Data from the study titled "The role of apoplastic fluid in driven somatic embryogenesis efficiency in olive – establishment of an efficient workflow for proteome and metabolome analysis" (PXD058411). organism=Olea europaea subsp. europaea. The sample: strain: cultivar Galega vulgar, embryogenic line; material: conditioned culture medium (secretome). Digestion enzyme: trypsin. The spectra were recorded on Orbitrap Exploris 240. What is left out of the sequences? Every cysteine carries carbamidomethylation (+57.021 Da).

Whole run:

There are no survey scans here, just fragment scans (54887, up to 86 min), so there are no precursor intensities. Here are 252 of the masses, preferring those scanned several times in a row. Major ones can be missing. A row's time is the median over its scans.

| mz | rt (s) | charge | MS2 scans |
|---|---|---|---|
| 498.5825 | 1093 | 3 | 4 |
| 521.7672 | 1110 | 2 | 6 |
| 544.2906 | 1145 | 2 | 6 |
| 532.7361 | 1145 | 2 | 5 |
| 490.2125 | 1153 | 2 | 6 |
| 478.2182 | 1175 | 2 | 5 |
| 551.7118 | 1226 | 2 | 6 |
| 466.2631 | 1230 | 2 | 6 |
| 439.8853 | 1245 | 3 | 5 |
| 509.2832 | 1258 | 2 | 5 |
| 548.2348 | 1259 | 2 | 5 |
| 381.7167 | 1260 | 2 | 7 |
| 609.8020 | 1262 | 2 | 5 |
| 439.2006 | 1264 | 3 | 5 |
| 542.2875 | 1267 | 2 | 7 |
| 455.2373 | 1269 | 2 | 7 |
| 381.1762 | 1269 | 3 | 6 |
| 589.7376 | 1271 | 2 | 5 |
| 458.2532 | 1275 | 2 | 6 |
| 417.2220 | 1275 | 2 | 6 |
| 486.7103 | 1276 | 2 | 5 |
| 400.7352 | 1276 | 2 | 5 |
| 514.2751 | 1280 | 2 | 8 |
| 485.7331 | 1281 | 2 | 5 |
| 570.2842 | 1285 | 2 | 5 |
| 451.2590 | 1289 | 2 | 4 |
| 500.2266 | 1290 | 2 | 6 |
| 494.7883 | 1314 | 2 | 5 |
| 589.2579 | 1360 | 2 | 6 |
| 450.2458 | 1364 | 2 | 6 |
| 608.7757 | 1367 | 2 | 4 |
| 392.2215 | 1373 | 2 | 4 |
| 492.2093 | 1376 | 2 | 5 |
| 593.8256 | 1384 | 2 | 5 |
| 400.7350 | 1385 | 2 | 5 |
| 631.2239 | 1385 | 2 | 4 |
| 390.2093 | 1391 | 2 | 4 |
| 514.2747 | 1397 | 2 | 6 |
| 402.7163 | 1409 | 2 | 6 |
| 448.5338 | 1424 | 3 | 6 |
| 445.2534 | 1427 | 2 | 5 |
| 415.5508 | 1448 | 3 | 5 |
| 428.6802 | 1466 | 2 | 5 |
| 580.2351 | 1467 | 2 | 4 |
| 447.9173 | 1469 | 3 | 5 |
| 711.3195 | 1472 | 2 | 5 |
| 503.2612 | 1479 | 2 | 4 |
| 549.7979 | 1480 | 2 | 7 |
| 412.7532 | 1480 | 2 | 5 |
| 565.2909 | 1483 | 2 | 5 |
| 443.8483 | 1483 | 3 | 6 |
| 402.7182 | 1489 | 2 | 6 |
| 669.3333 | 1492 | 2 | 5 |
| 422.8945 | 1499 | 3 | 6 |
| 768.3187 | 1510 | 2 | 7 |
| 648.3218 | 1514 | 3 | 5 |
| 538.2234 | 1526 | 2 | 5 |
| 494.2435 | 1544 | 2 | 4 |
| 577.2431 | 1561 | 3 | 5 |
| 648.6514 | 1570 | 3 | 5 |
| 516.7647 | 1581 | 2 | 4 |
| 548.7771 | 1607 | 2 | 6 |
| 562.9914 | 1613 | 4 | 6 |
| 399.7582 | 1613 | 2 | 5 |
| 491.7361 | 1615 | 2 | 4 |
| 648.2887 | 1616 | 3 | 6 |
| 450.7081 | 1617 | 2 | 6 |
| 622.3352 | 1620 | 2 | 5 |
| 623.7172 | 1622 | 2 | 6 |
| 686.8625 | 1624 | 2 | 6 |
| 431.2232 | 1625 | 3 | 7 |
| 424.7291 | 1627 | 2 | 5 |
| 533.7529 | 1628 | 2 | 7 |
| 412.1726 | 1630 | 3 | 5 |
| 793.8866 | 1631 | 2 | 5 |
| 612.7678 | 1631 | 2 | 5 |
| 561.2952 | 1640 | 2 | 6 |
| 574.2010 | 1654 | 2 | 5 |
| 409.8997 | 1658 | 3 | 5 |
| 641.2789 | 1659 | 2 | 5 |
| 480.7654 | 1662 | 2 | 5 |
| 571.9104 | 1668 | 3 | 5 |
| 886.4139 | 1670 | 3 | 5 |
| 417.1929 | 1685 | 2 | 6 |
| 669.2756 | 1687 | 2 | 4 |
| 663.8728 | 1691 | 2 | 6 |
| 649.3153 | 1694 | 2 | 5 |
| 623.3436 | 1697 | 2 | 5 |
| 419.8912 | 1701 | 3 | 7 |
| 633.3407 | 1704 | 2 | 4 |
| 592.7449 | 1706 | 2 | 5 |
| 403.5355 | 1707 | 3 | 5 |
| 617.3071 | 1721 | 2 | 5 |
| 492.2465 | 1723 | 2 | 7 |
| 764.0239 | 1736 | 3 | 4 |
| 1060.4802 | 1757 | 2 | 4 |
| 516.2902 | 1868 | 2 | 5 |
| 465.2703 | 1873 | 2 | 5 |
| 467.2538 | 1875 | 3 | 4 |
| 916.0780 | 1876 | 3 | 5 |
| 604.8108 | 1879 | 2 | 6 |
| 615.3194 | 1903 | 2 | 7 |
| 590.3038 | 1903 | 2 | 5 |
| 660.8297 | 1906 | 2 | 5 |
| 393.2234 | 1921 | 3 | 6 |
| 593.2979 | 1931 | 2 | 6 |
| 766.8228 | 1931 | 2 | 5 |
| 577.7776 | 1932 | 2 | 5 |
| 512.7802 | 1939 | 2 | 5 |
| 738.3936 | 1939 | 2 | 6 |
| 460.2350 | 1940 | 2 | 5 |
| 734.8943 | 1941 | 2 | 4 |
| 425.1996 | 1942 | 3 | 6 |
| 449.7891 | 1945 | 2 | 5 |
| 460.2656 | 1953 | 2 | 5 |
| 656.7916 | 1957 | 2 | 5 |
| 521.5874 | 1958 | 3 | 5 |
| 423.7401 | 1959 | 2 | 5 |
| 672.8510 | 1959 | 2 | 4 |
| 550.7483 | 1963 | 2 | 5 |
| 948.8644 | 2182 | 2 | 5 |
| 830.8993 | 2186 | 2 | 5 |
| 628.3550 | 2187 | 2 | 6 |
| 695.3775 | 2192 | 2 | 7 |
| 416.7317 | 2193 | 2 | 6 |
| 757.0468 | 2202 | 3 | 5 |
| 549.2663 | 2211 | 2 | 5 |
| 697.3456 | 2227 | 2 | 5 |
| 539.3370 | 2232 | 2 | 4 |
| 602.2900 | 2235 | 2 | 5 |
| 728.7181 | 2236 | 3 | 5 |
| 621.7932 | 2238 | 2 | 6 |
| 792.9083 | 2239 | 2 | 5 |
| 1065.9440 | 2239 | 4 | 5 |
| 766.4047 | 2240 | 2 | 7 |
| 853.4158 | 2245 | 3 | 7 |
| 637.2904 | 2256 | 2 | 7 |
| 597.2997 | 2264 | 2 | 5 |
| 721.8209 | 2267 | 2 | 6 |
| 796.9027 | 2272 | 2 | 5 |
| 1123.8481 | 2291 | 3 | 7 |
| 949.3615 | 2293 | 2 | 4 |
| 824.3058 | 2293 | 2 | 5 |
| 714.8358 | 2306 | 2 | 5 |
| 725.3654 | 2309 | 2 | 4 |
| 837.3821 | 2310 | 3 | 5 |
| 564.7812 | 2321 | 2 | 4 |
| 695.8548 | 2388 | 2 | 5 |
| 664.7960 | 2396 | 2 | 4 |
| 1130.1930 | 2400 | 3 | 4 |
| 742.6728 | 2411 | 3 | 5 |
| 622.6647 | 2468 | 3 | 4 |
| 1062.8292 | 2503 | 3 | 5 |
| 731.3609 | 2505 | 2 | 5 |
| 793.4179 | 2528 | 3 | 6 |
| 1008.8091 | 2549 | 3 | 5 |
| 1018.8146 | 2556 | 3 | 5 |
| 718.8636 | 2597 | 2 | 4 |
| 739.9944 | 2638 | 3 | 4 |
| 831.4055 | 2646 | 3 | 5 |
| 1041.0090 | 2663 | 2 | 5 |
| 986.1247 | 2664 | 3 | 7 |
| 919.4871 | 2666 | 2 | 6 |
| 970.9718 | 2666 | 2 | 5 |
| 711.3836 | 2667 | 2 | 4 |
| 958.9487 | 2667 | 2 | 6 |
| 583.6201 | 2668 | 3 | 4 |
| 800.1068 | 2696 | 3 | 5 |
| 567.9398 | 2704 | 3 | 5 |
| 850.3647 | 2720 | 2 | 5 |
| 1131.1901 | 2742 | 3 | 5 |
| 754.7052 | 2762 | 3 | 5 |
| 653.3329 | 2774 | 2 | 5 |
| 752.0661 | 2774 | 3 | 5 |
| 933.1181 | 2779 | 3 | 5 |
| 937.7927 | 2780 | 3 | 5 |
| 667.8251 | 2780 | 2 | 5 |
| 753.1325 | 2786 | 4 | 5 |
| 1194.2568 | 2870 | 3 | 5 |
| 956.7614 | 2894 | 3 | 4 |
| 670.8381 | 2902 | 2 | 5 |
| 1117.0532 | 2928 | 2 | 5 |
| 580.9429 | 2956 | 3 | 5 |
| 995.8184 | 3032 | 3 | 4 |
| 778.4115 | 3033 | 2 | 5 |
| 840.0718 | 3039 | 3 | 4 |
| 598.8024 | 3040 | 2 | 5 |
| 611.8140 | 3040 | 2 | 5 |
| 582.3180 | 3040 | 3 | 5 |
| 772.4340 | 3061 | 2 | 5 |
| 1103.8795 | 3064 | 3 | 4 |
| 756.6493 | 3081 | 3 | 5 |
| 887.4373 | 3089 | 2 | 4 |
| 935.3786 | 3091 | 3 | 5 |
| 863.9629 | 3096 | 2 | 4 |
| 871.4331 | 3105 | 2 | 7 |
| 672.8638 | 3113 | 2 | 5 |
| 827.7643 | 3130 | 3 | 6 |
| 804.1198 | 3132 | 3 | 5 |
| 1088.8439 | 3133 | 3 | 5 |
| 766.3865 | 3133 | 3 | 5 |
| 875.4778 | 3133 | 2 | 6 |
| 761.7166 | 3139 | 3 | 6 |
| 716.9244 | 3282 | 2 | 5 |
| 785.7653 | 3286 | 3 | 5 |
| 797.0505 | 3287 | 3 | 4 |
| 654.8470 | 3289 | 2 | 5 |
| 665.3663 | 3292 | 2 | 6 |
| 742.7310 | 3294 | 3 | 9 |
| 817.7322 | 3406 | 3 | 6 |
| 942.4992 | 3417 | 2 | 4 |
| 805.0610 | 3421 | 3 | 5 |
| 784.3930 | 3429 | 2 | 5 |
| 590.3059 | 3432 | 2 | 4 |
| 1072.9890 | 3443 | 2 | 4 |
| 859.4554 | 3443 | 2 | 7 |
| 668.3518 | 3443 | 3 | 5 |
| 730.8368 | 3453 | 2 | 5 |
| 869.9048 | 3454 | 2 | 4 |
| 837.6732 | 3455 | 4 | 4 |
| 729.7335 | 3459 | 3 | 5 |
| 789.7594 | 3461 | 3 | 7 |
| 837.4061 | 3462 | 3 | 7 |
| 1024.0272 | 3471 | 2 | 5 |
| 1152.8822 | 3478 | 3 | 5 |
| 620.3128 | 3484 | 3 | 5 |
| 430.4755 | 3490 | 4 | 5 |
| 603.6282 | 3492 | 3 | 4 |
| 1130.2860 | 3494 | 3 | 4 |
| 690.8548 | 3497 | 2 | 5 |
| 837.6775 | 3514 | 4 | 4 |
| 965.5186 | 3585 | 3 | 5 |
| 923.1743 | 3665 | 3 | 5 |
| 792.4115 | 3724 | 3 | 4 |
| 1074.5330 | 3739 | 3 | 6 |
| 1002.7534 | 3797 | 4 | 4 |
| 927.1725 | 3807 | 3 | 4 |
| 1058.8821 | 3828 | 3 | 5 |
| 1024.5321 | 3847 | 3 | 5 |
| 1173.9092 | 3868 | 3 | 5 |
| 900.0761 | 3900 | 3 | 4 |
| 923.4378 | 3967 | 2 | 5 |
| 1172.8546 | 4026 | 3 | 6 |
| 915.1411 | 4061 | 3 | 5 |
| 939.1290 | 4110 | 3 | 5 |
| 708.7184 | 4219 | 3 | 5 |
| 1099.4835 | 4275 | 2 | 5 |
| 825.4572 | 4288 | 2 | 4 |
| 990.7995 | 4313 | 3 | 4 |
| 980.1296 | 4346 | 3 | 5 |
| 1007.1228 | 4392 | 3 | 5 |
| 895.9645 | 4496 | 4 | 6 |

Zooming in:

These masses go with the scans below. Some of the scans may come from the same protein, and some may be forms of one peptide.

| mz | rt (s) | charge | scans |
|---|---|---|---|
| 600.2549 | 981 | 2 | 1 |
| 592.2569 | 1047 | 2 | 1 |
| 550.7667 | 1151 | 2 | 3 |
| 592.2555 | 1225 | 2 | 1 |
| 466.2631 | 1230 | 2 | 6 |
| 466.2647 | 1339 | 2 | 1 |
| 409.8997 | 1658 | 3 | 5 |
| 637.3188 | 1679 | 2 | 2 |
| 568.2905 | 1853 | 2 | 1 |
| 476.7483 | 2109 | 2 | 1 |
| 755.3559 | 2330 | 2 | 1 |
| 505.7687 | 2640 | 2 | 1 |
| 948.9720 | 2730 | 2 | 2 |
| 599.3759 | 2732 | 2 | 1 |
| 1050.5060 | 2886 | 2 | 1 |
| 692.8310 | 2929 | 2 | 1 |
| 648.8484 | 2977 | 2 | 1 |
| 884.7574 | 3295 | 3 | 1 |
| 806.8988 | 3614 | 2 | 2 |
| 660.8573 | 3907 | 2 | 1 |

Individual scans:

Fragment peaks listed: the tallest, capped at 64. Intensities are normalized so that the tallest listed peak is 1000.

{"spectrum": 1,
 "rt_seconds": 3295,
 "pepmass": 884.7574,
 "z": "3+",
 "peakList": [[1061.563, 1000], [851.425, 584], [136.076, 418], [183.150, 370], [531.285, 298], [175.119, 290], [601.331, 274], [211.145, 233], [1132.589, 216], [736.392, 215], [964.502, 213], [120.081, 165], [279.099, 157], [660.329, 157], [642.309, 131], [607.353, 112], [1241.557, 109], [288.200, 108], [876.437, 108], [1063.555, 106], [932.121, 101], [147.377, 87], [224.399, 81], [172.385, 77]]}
Putative peptide: TSGGPFITTTYDYDAPIDEYGLVR selected as M+1
Probability correct: 0.90
Protein: Beta-galactosidase (OLEA9_A061726, A0A8S0S0I1)
Fragment ions:
y9 1061.563
y7 851.425
Imm-Y 136.076
int(PI-CO) 183.150
y9^2 531.285
y1 175.119
int(PI) 211.145
y10 1132.589
y6 736.392
y8 964.502
Imm-F 120.081
b7 660.329
b7-H2O 642.309
y5 607.353
b12 1241.557

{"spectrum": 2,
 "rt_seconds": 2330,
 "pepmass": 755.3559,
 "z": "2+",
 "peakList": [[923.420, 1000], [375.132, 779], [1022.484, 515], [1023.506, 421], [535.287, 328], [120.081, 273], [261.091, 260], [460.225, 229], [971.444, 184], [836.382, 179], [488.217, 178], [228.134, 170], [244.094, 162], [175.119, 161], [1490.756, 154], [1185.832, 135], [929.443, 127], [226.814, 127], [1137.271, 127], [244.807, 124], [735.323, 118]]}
Putative peptide: MENLVSWDSVSSR
Probability correct: 0.99
Protein: Superoxide dismutase (OLEA9_A108938, A0A8S0QZH7)
Fragment ions:
y8 923.420
b3 375.132
y9 1022.484
y5 535.287
b2 261.091
a4 460.225
y7 836.382
b4 488.217
int(NL) 228.134
int(EN) 244.094
y1 175.119

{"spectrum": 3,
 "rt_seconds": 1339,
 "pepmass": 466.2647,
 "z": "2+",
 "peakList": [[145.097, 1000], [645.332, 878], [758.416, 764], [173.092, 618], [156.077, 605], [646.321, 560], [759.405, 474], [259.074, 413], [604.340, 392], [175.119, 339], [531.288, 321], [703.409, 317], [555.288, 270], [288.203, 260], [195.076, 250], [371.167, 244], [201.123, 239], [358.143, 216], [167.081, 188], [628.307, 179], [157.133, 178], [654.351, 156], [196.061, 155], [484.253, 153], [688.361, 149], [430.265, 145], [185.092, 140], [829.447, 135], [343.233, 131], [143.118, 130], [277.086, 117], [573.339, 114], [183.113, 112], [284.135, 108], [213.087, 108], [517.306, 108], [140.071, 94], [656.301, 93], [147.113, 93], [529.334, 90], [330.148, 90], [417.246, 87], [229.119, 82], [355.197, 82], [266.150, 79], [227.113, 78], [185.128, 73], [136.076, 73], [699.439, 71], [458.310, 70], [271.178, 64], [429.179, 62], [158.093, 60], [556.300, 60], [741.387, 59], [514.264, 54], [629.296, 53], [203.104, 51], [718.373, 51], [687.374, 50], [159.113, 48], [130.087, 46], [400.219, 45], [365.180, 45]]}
Putative peptide: EVVSTQLR
Probability correct: 0.90
Protein: Lipid transfer vas (OLEA9_A101210, A0A8S0RKJ2)
Fragment ions:
y5 604.340
y1 175.119
y6 703.409
y2 288.203
a2 201.123
y4 517.306
b2 229.119
y2-NH3 271.178
y1-NH3 158.093

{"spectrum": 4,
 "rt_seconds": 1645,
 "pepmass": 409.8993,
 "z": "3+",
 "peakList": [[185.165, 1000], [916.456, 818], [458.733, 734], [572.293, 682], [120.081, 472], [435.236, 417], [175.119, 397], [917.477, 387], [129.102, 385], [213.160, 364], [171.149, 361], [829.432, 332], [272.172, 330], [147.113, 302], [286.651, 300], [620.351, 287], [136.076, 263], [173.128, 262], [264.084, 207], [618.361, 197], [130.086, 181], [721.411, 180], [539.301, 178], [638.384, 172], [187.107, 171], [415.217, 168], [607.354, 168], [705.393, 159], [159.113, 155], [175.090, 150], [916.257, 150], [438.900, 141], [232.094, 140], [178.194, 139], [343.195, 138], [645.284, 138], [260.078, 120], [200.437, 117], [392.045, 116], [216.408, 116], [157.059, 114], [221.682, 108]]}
Putative peptide: VLVSGSIHYPR
Probability correct: 0.99
Protein: Beta-galactosidase (OLEA9_A061726, A0A8S0S0I1)
Fragment ions:
a2 185.165
y8 916.456
y8^2 458.733
y4 572.293
y3 435.236
y1 175.119
b2 213.160
y7 829.432
y2 272.172
y4^2 286.651
Imm-Y 136.076
b7-H2O 638.384
int(VS) 187.107
y7^2 415.217
int(VS-CO) 159.113
int(SGS) 232.094
y5^2 343.195

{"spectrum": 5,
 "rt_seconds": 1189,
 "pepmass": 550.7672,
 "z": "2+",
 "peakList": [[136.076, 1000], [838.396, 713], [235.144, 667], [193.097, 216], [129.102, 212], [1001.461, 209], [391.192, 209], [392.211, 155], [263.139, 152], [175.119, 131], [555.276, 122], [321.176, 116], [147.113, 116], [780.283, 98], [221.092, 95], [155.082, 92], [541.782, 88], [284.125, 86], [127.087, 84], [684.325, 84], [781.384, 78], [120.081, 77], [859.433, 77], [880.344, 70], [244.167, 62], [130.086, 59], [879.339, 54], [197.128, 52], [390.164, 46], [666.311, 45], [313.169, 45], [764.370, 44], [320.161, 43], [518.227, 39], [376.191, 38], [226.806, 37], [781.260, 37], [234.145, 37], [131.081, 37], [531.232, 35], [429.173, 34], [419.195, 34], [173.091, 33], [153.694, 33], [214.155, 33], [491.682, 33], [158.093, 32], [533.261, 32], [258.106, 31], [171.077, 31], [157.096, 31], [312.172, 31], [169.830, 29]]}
Putative peptide: VYGPEYASSK
Probability correct: 0.99
Protein: glutathione transferase (OLEA9_A103647, A0A8S0T655)
Fragment ions:
Imm-Y 136.076
y8 838.396
a2 235.144
int(YG-CO) 193.097
y1-H2O 129.102
y9 1001.461
y7^2 391.192
y4 392.211
b2 263.139
y5 555.276
y3 321.176
y1 147.113
int(YG) 221.092
int(GP) 155.082
int(GPE) 284.125
int(GP-CO) 127.087
y6 684.325
y7 781.384
y1-NH3 130.086
int(PEY) 390.164
y6-H2O 666.311
b3 320.161
y2 234.145

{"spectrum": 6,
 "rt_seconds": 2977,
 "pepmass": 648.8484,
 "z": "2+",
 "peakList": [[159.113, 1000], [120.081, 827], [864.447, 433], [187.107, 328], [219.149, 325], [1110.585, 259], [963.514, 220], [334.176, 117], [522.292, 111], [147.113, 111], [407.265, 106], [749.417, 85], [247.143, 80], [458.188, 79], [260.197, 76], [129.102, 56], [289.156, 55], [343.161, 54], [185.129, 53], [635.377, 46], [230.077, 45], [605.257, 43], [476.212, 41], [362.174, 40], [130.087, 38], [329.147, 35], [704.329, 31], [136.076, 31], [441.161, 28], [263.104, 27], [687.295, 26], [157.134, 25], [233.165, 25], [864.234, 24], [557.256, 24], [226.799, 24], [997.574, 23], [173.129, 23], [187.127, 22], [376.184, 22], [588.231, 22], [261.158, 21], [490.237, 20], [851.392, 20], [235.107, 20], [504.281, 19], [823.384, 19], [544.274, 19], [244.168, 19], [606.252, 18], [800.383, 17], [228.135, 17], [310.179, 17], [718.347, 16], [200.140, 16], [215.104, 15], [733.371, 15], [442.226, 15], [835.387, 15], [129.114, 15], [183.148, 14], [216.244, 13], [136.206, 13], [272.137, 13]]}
Putative peptide: SVFVDNIDFLK
Probability correct: 0.99
Protein: Lactoylglutathione lyase (OLEA9_A067213, A0A8S0R0X9)
Fragment ions:
a2 159.113
Imm-F 120.081
y7 864.447
b2 187.107
int(VF-CO) 219.149
y9 1110.585
y8 963.514
b3 334.176
y4 522.292
y1 147.113
y3 407.265
y6 749.417
int(VF) 247.143
int(DNID) 458.188
y2 260.197
y1-H2O 129.102
int(DNI) 343.161
y5 635.377
int(DN) 230.077
int(FVDN) 476.212
int(FVD) 362.174
y1-NH3 130.087
int(VDN) 329.147
int(DF) 263.104
int(FL-CO) 233.165
int(IDF) 376.184
int(FL) 261.158
int(DF-CO) 235.107
y4-H2O 504.281
int(NI) 228.135
int(NI-CO) 200.140
int(VD) 215.104

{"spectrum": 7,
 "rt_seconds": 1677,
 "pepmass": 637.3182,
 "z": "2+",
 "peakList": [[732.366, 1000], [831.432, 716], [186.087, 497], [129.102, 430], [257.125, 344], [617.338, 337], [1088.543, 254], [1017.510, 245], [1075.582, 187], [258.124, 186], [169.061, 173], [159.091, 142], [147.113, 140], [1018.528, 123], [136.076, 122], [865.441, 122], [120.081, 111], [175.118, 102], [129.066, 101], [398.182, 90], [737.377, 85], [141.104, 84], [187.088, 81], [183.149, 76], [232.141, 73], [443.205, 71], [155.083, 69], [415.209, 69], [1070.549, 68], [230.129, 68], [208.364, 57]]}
Putative peptide: GQAWVN[+0.9840]GQSIGR
Probability correct: 0.99
Protein: Beta-galactosidase (OLEA9_A061726, A0A8S0S0I1)
Fragment ions:
y7 732.366
y8 831.432
b2 186.087
b3 257.125
y6 617.338
y10 1088.543
y9 1017.510
int(AW) 258.124
b2-NH3 169.061
Imm-W 159.091
y1 175.118
b2 iso1 187.088
y2 232.141
b4 443.205
a4 415.209
y10-H2O 1070.549
int(AW-CO) 230.129

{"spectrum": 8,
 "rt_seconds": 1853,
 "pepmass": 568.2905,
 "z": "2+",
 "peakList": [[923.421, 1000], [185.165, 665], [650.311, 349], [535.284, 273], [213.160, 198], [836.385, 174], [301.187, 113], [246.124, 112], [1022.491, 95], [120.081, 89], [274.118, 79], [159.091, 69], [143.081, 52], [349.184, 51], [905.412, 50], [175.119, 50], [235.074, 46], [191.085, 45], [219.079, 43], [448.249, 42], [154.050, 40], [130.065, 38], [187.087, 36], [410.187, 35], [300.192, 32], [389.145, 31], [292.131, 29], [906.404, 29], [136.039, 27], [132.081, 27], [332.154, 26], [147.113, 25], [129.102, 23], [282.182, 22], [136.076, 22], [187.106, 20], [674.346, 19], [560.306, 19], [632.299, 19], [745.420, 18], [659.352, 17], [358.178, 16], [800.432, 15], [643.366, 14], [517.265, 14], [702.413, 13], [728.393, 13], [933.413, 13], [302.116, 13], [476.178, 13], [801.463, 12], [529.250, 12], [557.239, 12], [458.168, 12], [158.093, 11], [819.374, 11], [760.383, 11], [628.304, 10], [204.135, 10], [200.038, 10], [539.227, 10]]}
Compared with scan 2, this peptide measures about 374.13 Da lighter. The peaks in common include scan 2's y1, y5, y7, y8 and y9.
Putative peptide: LVSWDSVSSR
Probability correct: 0.99
Protein: Superoxide dismutase (OLEA9_A108938, A0A8S0QZH7)
Fragment ions:
y8 923.421
a2 185.165
y6 650.311
y5 535.284
b2 213.160
y7 836.385
int(SW-CO) 246.124
y9 1022.491
int(SW) 274.118
Imm-W 159.091
y3 349.184
y8-H2O 905.412
y1 175.119
y4 448.249
y7-NH3^2 410.187
b3 300.192
int(SWD) 389.145
y8-NH3 906.404
y3-NH3 332.154
b3-H2O 282.182
int(VS) 187.106
y6-H2O 632.299
int(WD) 302.116
int(SWDS) 476.178
y1-NH3 158.093

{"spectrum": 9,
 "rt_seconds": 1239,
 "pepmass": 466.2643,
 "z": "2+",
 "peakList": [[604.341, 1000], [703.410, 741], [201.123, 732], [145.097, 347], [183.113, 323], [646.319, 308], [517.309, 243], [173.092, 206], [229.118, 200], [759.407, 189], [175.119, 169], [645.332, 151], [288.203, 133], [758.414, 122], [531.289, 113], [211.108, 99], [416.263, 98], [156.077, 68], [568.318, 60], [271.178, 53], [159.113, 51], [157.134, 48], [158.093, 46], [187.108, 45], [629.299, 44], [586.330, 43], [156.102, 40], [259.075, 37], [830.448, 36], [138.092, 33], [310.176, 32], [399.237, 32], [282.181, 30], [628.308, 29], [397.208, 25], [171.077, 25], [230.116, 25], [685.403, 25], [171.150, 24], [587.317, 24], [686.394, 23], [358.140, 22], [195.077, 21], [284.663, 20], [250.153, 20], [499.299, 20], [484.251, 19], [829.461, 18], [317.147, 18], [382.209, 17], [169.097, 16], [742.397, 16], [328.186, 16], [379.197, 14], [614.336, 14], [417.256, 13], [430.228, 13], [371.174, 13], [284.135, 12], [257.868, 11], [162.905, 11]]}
Same precursor as scan 3, but 2 min earlier. Recurring here: scan 3's b2, y1, y2, y4, y5 and y6.
Putative peptide: EVVSTQLR
Probability correct: 0.99
Protein: Lipid transfer vas (OLEA9_A101210, A0A8S0RKJ2)
Fragment ions:
y5 604.341
y6 703.410
a2 201.123
y4 517.309
b2 229.118
y1 175.119
y2 288.203
b2-H2O 211.108
y3 416.263
y2-NH3 271.178
int(VS-CO) 159.113
y1-NH3 158.093
int(VS) 187.108
y5-H2O 586.330
b3-H2O 310.176
y3-NH3 399.237
b4-H2O 397.208
y6-H2O 685.403
y5-NH3 587.317
y4-H2O^2 250.153
y4-H2O 499.299
int(STQ) 317.147
int(VS-H2O) 169.097
b3 328.186
int(STQL) 430.228

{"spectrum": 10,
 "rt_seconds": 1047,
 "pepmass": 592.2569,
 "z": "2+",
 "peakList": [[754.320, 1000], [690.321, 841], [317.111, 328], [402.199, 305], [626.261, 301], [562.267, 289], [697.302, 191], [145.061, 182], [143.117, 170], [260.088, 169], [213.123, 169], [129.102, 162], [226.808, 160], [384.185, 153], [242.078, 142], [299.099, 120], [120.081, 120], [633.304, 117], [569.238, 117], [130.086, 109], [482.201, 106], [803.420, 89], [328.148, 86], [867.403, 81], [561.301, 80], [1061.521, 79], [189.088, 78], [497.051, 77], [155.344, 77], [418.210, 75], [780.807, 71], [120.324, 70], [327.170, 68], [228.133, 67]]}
Putative peptide: GSDGIGAGSGMM[+15.9949]K
Probability correct: 0.50
Other candidates: GSDGIGAGSGM[+15.9949]MK - 0.50
Positional isomers that this scan does not fully resolve.
Protein: Uncharacterized protein (OLEA9_A015438, A0A8S0SME3)
Fragment ions under the best match:
y8 754.320
y8-CH4SO 690.321
b4 317.111
y6 626.261
y6-CH4SO 562.267
y7 697.302
b2 145.061
b3 260.088
y1-H2O 129.102
b3-H2O 242.078
b4-H2O 299.099
y7-CH4SO 633.304
y5 569.238
y1-NH3 130.086
y9 867.403
y4-CH4SO 418.210
int(GIG) 228.133

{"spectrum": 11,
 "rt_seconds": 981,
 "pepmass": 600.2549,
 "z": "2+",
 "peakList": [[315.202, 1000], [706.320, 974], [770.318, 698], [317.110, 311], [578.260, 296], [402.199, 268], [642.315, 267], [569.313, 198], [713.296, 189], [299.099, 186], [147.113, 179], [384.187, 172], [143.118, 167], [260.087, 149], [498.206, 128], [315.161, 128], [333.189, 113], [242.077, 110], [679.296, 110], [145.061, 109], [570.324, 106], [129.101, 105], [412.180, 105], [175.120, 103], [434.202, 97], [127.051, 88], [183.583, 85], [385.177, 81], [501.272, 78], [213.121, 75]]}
Putative peptide: GSDGIGAGSGM[+15.9949]M[+15.9949]K
Probability correct: 0.99
Protein: Uncharacterized protein (OLEA9_A015438, A0A8S0SME3)
Fragment ions:
y8-CH4SO 706.320
y8 770.318
b4 317.110
y6-CH4SO 578.260
y7 713.296
b4-H2O 299.099
y1 147.113
b3 260.087
y4 498.206
b3-H2O 242.077
b2 145.061
y1-H2O 129.101
b5-H2O 412.180
b2-H2O 127.051

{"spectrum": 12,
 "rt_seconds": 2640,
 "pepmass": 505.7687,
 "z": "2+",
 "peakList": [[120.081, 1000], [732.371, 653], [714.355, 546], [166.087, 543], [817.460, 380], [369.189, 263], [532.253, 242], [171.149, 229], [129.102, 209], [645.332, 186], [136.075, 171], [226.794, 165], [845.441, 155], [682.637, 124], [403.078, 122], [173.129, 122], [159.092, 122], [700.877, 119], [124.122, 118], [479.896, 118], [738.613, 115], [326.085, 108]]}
Putative peptide: RPDYISIF
Probability correct: 0.95
Protein: Superoxide dismutase (OLEA9_A108938, A0A8S0QZH7)
Fragment ions:
Imm-F 120.081
b6 732.371
b6-H2O 714.355
y1 166.087
b3 369.189
b4 532.253
b5 645.332
Imm-Y 136.075

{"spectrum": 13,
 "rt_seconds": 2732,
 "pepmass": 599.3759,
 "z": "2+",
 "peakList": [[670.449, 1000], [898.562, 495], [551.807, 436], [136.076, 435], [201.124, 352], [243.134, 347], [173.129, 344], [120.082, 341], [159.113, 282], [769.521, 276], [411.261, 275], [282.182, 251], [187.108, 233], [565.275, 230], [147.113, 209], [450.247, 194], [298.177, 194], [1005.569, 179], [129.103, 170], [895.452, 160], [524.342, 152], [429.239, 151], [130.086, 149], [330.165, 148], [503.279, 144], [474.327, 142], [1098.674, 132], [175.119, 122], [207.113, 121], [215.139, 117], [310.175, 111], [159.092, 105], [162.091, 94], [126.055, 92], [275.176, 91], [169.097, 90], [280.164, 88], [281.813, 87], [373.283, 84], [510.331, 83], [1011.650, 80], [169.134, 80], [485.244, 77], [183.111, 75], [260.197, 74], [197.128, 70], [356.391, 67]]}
Putative peptide: VSIEVPVTLIK
Probability correct: 0.99
Protein: Beta-galactosidase (OLEA9_A061726, A0A8S0S0I1)
Fragment ions:
y6 670.449
y8 898.562
a2 159.113
y7 769.521
int(PVTL) 411.261
b3-H2O 282.182
b2 187.108
y1 147.113
int(PVT) 298.177
y1-H2O 129.103
int(PVTLI) 524.342
b4 429.239
y1-NH3 130.086
int(SIE) 330.165
y4 474.327
y10 1098.674
b2-H2O 169.097
int(PVT-H2O) 280.164
y3 373.283
y9 1011.650
y2 260.197

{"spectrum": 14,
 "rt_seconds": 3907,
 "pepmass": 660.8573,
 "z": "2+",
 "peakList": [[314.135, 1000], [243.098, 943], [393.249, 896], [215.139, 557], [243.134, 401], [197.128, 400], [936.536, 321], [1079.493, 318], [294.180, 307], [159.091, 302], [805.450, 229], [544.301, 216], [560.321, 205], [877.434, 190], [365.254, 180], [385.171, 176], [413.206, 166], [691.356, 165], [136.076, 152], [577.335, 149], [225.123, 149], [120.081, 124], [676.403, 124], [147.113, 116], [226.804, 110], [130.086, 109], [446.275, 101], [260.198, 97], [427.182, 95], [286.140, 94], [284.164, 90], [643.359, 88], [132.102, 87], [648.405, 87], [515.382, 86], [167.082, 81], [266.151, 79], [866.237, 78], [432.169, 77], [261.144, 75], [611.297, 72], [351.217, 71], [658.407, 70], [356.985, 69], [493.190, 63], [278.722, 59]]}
Putative peptide: unidentified
Seems to contain ions of: ELSDWMNWLK/2 at m/z 661.32, with y1 147.113, b2 243.134, y2 260.198, y3 446.275, y4 560.321, y5 691.356, y6 877.434, y8 1079.493

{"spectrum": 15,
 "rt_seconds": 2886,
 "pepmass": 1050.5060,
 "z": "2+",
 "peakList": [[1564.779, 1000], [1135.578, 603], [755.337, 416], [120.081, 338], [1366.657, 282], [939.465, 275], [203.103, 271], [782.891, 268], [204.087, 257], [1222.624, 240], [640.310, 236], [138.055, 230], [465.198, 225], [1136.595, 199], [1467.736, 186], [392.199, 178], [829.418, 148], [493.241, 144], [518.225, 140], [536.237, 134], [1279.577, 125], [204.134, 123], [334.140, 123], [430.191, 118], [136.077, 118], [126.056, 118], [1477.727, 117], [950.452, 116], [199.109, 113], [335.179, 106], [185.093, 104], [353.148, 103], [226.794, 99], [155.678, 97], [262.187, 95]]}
Putative peptide: TTFDAPTGSSPVAIDFTGMGK
Probability correct: 0.99
Protein: Beta-galactosidase (OLEA9_A061726, A0A8S0S0I1)
Fragment ions:
y16 1564.779
y11 1135.578
y7 755.337
Imm-F 120.081
y14 1366.657
y9 939.465
b2 203.103
y16^2 782.891
y12 1222.624
y6 640.310
b4 465.198
y15 1467.736
y4 392.199
y5 493.241
b5-H2O 518.225
b5 536.237
y2 204.134
int(FDA) 334.140
int(PTGSS) 430.191
int(PT) 199.109
y3 335.179
b2-H2O 185.093

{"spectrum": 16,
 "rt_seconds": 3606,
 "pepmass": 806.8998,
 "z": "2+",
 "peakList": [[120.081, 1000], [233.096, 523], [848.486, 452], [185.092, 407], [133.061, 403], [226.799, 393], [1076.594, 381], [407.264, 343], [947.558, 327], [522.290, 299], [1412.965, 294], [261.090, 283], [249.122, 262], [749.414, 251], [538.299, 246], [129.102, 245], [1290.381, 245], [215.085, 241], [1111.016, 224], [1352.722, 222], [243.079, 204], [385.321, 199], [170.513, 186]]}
Putative peptide: EMEFEVVNIDLFK
Probability correct: 0.99
Protein: glutathione transferase (OLEA9_A103647, A0A8S0T655)
Fragment ions:
Imm-F 120.081
a2 233.096
y7 848.486
y9 1076.594
y3 407.264
y8 947.558
y4 522.290
b2 261.090
y6 749.414
y1-H2O 129.102
b2-H2O 243.079

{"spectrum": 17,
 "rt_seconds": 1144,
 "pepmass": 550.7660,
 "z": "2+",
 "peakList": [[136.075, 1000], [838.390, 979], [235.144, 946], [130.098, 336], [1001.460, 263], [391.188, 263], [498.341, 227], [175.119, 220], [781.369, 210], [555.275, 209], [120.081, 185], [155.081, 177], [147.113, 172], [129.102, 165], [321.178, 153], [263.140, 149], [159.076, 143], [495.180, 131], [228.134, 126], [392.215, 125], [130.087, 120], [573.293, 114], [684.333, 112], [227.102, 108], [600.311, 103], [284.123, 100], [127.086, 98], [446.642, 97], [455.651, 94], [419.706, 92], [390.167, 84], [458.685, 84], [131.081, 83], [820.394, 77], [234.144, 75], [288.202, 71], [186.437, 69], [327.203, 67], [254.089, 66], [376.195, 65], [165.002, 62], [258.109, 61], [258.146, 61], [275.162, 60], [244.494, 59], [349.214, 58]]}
The same precursor as scan 5. The peaks in common include scan 5's y3, y4, y5, y6, y7, y7^2, y8 and y9.
Putative peptide: VYGPEYASSK
Probability correct: 0.99
Protein: glutathione transferase (OLEA9_A103647, A0A8S0T655)
Fragment ions:
Imm-Y 136.075
y8 838.390
a2 235.144
y9 1001.460
y7^2 391.188
y7 781.369
y5 555.275
int(GP) 155.081
y1 147.113
y1-H2O 129.102
y3 321.178
b2 263.140
int(AS) 159.076
y4 392.215
y1-NH3 130.087
y6 684.333
int(PE) 227.102
int(GPE) 284.123
int(GP-CO) 127.086
y8^2 419.706
int(PEY) 390.167
int(AS-CO) 131.081
y8-H2O 820.394
y2 234.144

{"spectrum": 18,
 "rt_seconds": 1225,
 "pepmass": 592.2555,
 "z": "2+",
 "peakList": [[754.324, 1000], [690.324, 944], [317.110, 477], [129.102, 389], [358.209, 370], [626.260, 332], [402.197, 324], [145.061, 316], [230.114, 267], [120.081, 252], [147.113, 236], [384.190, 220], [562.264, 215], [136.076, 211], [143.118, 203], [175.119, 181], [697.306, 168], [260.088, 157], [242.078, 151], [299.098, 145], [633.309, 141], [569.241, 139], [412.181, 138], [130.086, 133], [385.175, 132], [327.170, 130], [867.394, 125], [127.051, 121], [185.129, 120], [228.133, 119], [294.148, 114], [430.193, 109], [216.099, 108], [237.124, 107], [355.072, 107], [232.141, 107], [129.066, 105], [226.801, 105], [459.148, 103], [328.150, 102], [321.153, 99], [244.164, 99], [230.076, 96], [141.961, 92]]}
Relative to scan 11, the neutral mass is about 16.00 Da lighter. The peaks in common include that scan's b2, b3, b4 and y1. Moved by the same mass: that scan's y7 to 697.306, y8 to 754.324.
Putative peptide: GSDGIGAGSGMM[+15.9949]K
Probability correct: 0.90
Other candidates: GSDGIGAGSGM[+15.9949]MK - 0.05
Positional isomers that this scan does not fully resolve.
Protein: Uncharacterized protein (OLEA9_A015438, A0A8S0SME3)
Fragment ions under the best match:
y8 754.324
y8-CH4SO 690.324
b4 317.110
y1-H2O 129.102
y6 626.260
a5 402.197
b2 145.061
y1 147.113
y6-CH4SO 562.264
y7 697.306
b3 260.088
b3-H2O 242.078
b4-H2O 299.098
y5 569.241
b5-H2O 412.181
y1-NH3 130.086
b2-H2O 127.051
int(GIG) 228.133
y2 294.148
b5 430.193
int(AGS) 216.099
int(GA) 129.066

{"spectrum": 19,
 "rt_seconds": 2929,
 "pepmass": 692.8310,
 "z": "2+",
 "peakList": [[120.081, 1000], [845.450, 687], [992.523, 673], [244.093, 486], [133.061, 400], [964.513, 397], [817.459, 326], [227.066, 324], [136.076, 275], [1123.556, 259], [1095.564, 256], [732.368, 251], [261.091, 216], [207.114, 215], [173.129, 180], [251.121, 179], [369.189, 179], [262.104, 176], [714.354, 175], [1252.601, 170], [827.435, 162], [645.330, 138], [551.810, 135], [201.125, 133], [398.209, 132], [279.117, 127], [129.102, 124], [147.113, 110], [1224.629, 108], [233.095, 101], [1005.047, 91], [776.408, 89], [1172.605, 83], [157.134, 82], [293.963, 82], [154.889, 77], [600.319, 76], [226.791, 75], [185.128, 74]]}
Against scan 12, this peptide measures about 374.12 Da heavier. The peaks in common include scan 12's b3, b5 and b6.
Putative peptide: RPDYISIFMEN
Probability correct: 0.99
Protein: Superoxide dismutase (OLEA9_A108938, A0A8S0QZH7)
Fragment ions:
Imm-F 120.081
b7 845.450
b8 992.523
y2-H2O 244.093
y1 133.061
a7 817.459
Imm-Y 136.076
b9 1123.556
a9 1095.564
b6 732.368
int(ME) 261.091
int(IS-CO) 173.129
int(FM-CO) 251.121
b3 369.189
y2 262.104
b6-H2O 714.354
b10 1252.601
b7-H2O 827.435
b5 645.330
int(IS) 201.125
int(FM) 279.117
int(ME-CO) 233.095

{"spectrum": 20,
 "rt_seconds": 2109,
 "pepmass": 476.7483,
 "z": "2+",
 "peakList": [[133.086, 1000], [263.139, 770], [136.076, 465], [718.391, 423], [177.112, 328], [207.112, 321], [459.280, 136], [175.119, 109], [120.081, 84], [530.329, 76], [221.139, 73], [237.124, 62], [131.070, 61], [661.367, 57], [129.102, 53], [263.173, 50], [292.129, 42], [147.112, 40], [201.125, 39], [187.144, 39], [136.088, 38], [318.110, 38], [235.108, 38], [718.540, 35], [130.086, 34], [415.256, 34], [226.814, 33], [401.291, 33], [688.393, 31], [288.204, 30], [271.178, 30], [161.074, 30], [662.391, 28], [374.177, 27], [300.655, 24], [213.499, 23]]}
Putative peptide: AYGMELLR
Probability correct: 0.99
Protein: a variant or close relative of Lactoylglutathione lyase (OLEA9_A067213, A0A8S0R0X9)
Fragment ions:
Imm-Y 136.076
y6 718.391
a2 207.112
y1 175.119
y4 530.329
y5 661.367
b3 292.129
int(GME) 318.110
b2 235.108
y3 401.291
y2 288.204
y2-NH3 271.178
int(MEL) 374.177

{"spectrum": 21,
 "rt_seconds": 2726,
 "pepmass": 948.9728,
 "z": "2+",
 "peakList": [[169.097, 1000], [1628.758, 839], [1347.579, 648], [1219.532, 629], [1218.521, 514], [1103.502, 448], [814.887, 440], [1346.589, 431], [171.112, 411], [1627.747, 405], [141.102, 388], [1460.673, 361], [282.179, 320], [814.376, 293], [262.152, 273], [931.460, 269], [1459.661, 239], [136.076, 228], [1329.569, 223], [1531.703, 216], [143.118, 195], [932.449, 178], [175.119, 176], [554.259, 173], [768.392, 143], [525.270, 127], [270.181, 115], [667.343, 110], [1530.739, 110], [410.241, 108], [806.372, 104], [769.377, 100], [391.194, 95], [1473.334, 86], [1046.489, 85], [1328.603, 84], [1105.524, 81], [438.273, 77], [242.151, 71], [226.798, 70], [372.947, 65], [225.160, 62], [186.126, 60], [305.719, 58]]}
Putative peptide: GLVPAIQDGDYTLYESR
Probability correct: 0.99
Protein: glutathione transferase (OLEA9_A103647, A0A8S0T655)
Fragment ions:
int(PA) 169.097
y10 iso1 1219.532
y10 1218.521
y9 1103.502
y11 1346.589
b2 171.112
y14 1627.747
int(PA-CO) 141.102
y12 iso1 1460.673
y14^2 814.376
y2 262.152
y7 931.460
y12 1459.661
Imm-Y 136.076
y11-NH3 1329.569
a2 143.118
y1 175.119
y4 554.259
y6 768.392
int(PAIQD) 525.270
b3 270.181
y5 667.343
int(PAIQ) 410.241
y3 391.194
y8 1046.489
b5 438.273
int(IQ) 242.151

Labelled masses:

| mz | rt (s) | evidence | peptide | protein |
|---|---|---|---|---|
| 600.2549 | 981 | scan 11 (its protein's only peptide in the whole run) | GSDGIGAGSGM[+15.9949]M[+15.9949]K | Uncharacterized protein (A0A8S0SME3) (rests on one peptide) |
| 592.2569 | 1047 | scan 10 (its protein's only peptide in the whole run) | GSDGIGAGSGMM[+15.9949]K (site uncertain) | Uncharacterized protein (A0A8S0SME3) (rests on one peptide) |
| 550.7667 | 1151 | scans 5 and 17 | VYGPEYASSK | glutathione transferase (A0A8S0T655) |
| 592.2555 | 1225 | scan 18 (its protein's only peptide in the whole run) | GSDGIGAGSGMM[+15.9949]K (site uncertain) | Uncharacterized protein (A0A8S0SME3) (rests on one peptide) |
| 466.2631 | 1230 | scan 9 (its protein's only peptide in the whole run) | EVVSTQLR | Lipid transfer vas (A0A8S0RKJ2) (rests on one peptide) |
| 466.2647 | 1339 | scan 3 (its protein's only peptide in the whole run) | EVVSTQLR | Lipid transfer vas (A0A8S0RKJ2) (rests on one peptide) |
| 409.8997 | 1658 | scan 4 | VLVSGSIHYPR | Beta-galactosidase (A0A8S0S0I1) |
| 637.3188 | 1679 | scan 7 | GQAWVN[+0.9840]GQSIGR | Beta-galactosidase (A0A8S0S0I1) |
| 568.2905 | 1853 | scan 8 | LVSWDSVSSR | Superoxide dismutase (A0A8S0QZH7) |
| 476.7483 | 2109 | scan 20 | AYGMELLR | a variant or close relative of Lactoylglutathione lyase (A0A8S0R0X9) |
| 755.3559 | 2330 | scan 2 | MENLVSWDSVSSR | Superoxide dismutase (A0A8S0QZH7) |
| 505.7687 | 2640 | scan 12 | RPDYISIF | Superoxide dismutase (A0A8S0QZH7) |
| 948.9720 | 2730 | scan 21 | GLVPAIQDGDYTLYESR | glutathione transferase (A0A8S0T655) |
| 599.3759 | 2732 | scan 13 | VSIEVPVTLIK | Beta-galactosidase (A0A8S0S0I1) |
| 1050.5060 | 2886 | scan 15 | TTFDAPTGSSPVAIDFTGMGK | Beta-galactosidase (A0A8S0S0I1) |
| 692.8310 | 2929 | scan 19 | RPDYISIFMEN | Superoxide dismutase (A0A8S0QZH7) |
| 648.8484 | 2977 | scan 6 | SVFVDNIDFLK | Lactoylglutathione lyase (A0A8S0R0X9) |
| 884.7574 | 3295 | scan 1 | TSGGPFITTTYDYDAPIDEYGLVR selected as M+1 | Beta-galactosidase (A0A8S0S0I1) |
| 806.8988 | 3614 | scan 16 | EMEFEVVNIDLFK | glutathione transferase (A0A8S0T655) |
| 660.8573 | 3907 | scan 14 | unknown | - |

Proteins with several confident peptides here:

- Scans 1, 4, 7, 13 and 15: 5 peptides of Beta-galactosidase (OLEA9_A061726, A0A8S0S0I1). These scans cover residues 47-57, 306-329, 536-546 and 634-666 of its 851 residues.
- Scans 2, 8, 12 and 19: 4 peptides of Superoxide dismutase (OLEA9_A108938, A0A8S0QZH7). These scans cover residues 219-239 of its 248 residues.
- Scans 5, 16, 17 and 21: 3 peptides of glutathione transferase (OLEA9_A103647, A0A8S0T655). These scans cover residues 5-14, 24-36 and 51-67 of its 215 residues.
- Scans 6 and 20: 2 peptides of Lactoylglutathione lyase (OLEA9_A067213, A0A8S0R0X9) or of its close relatives.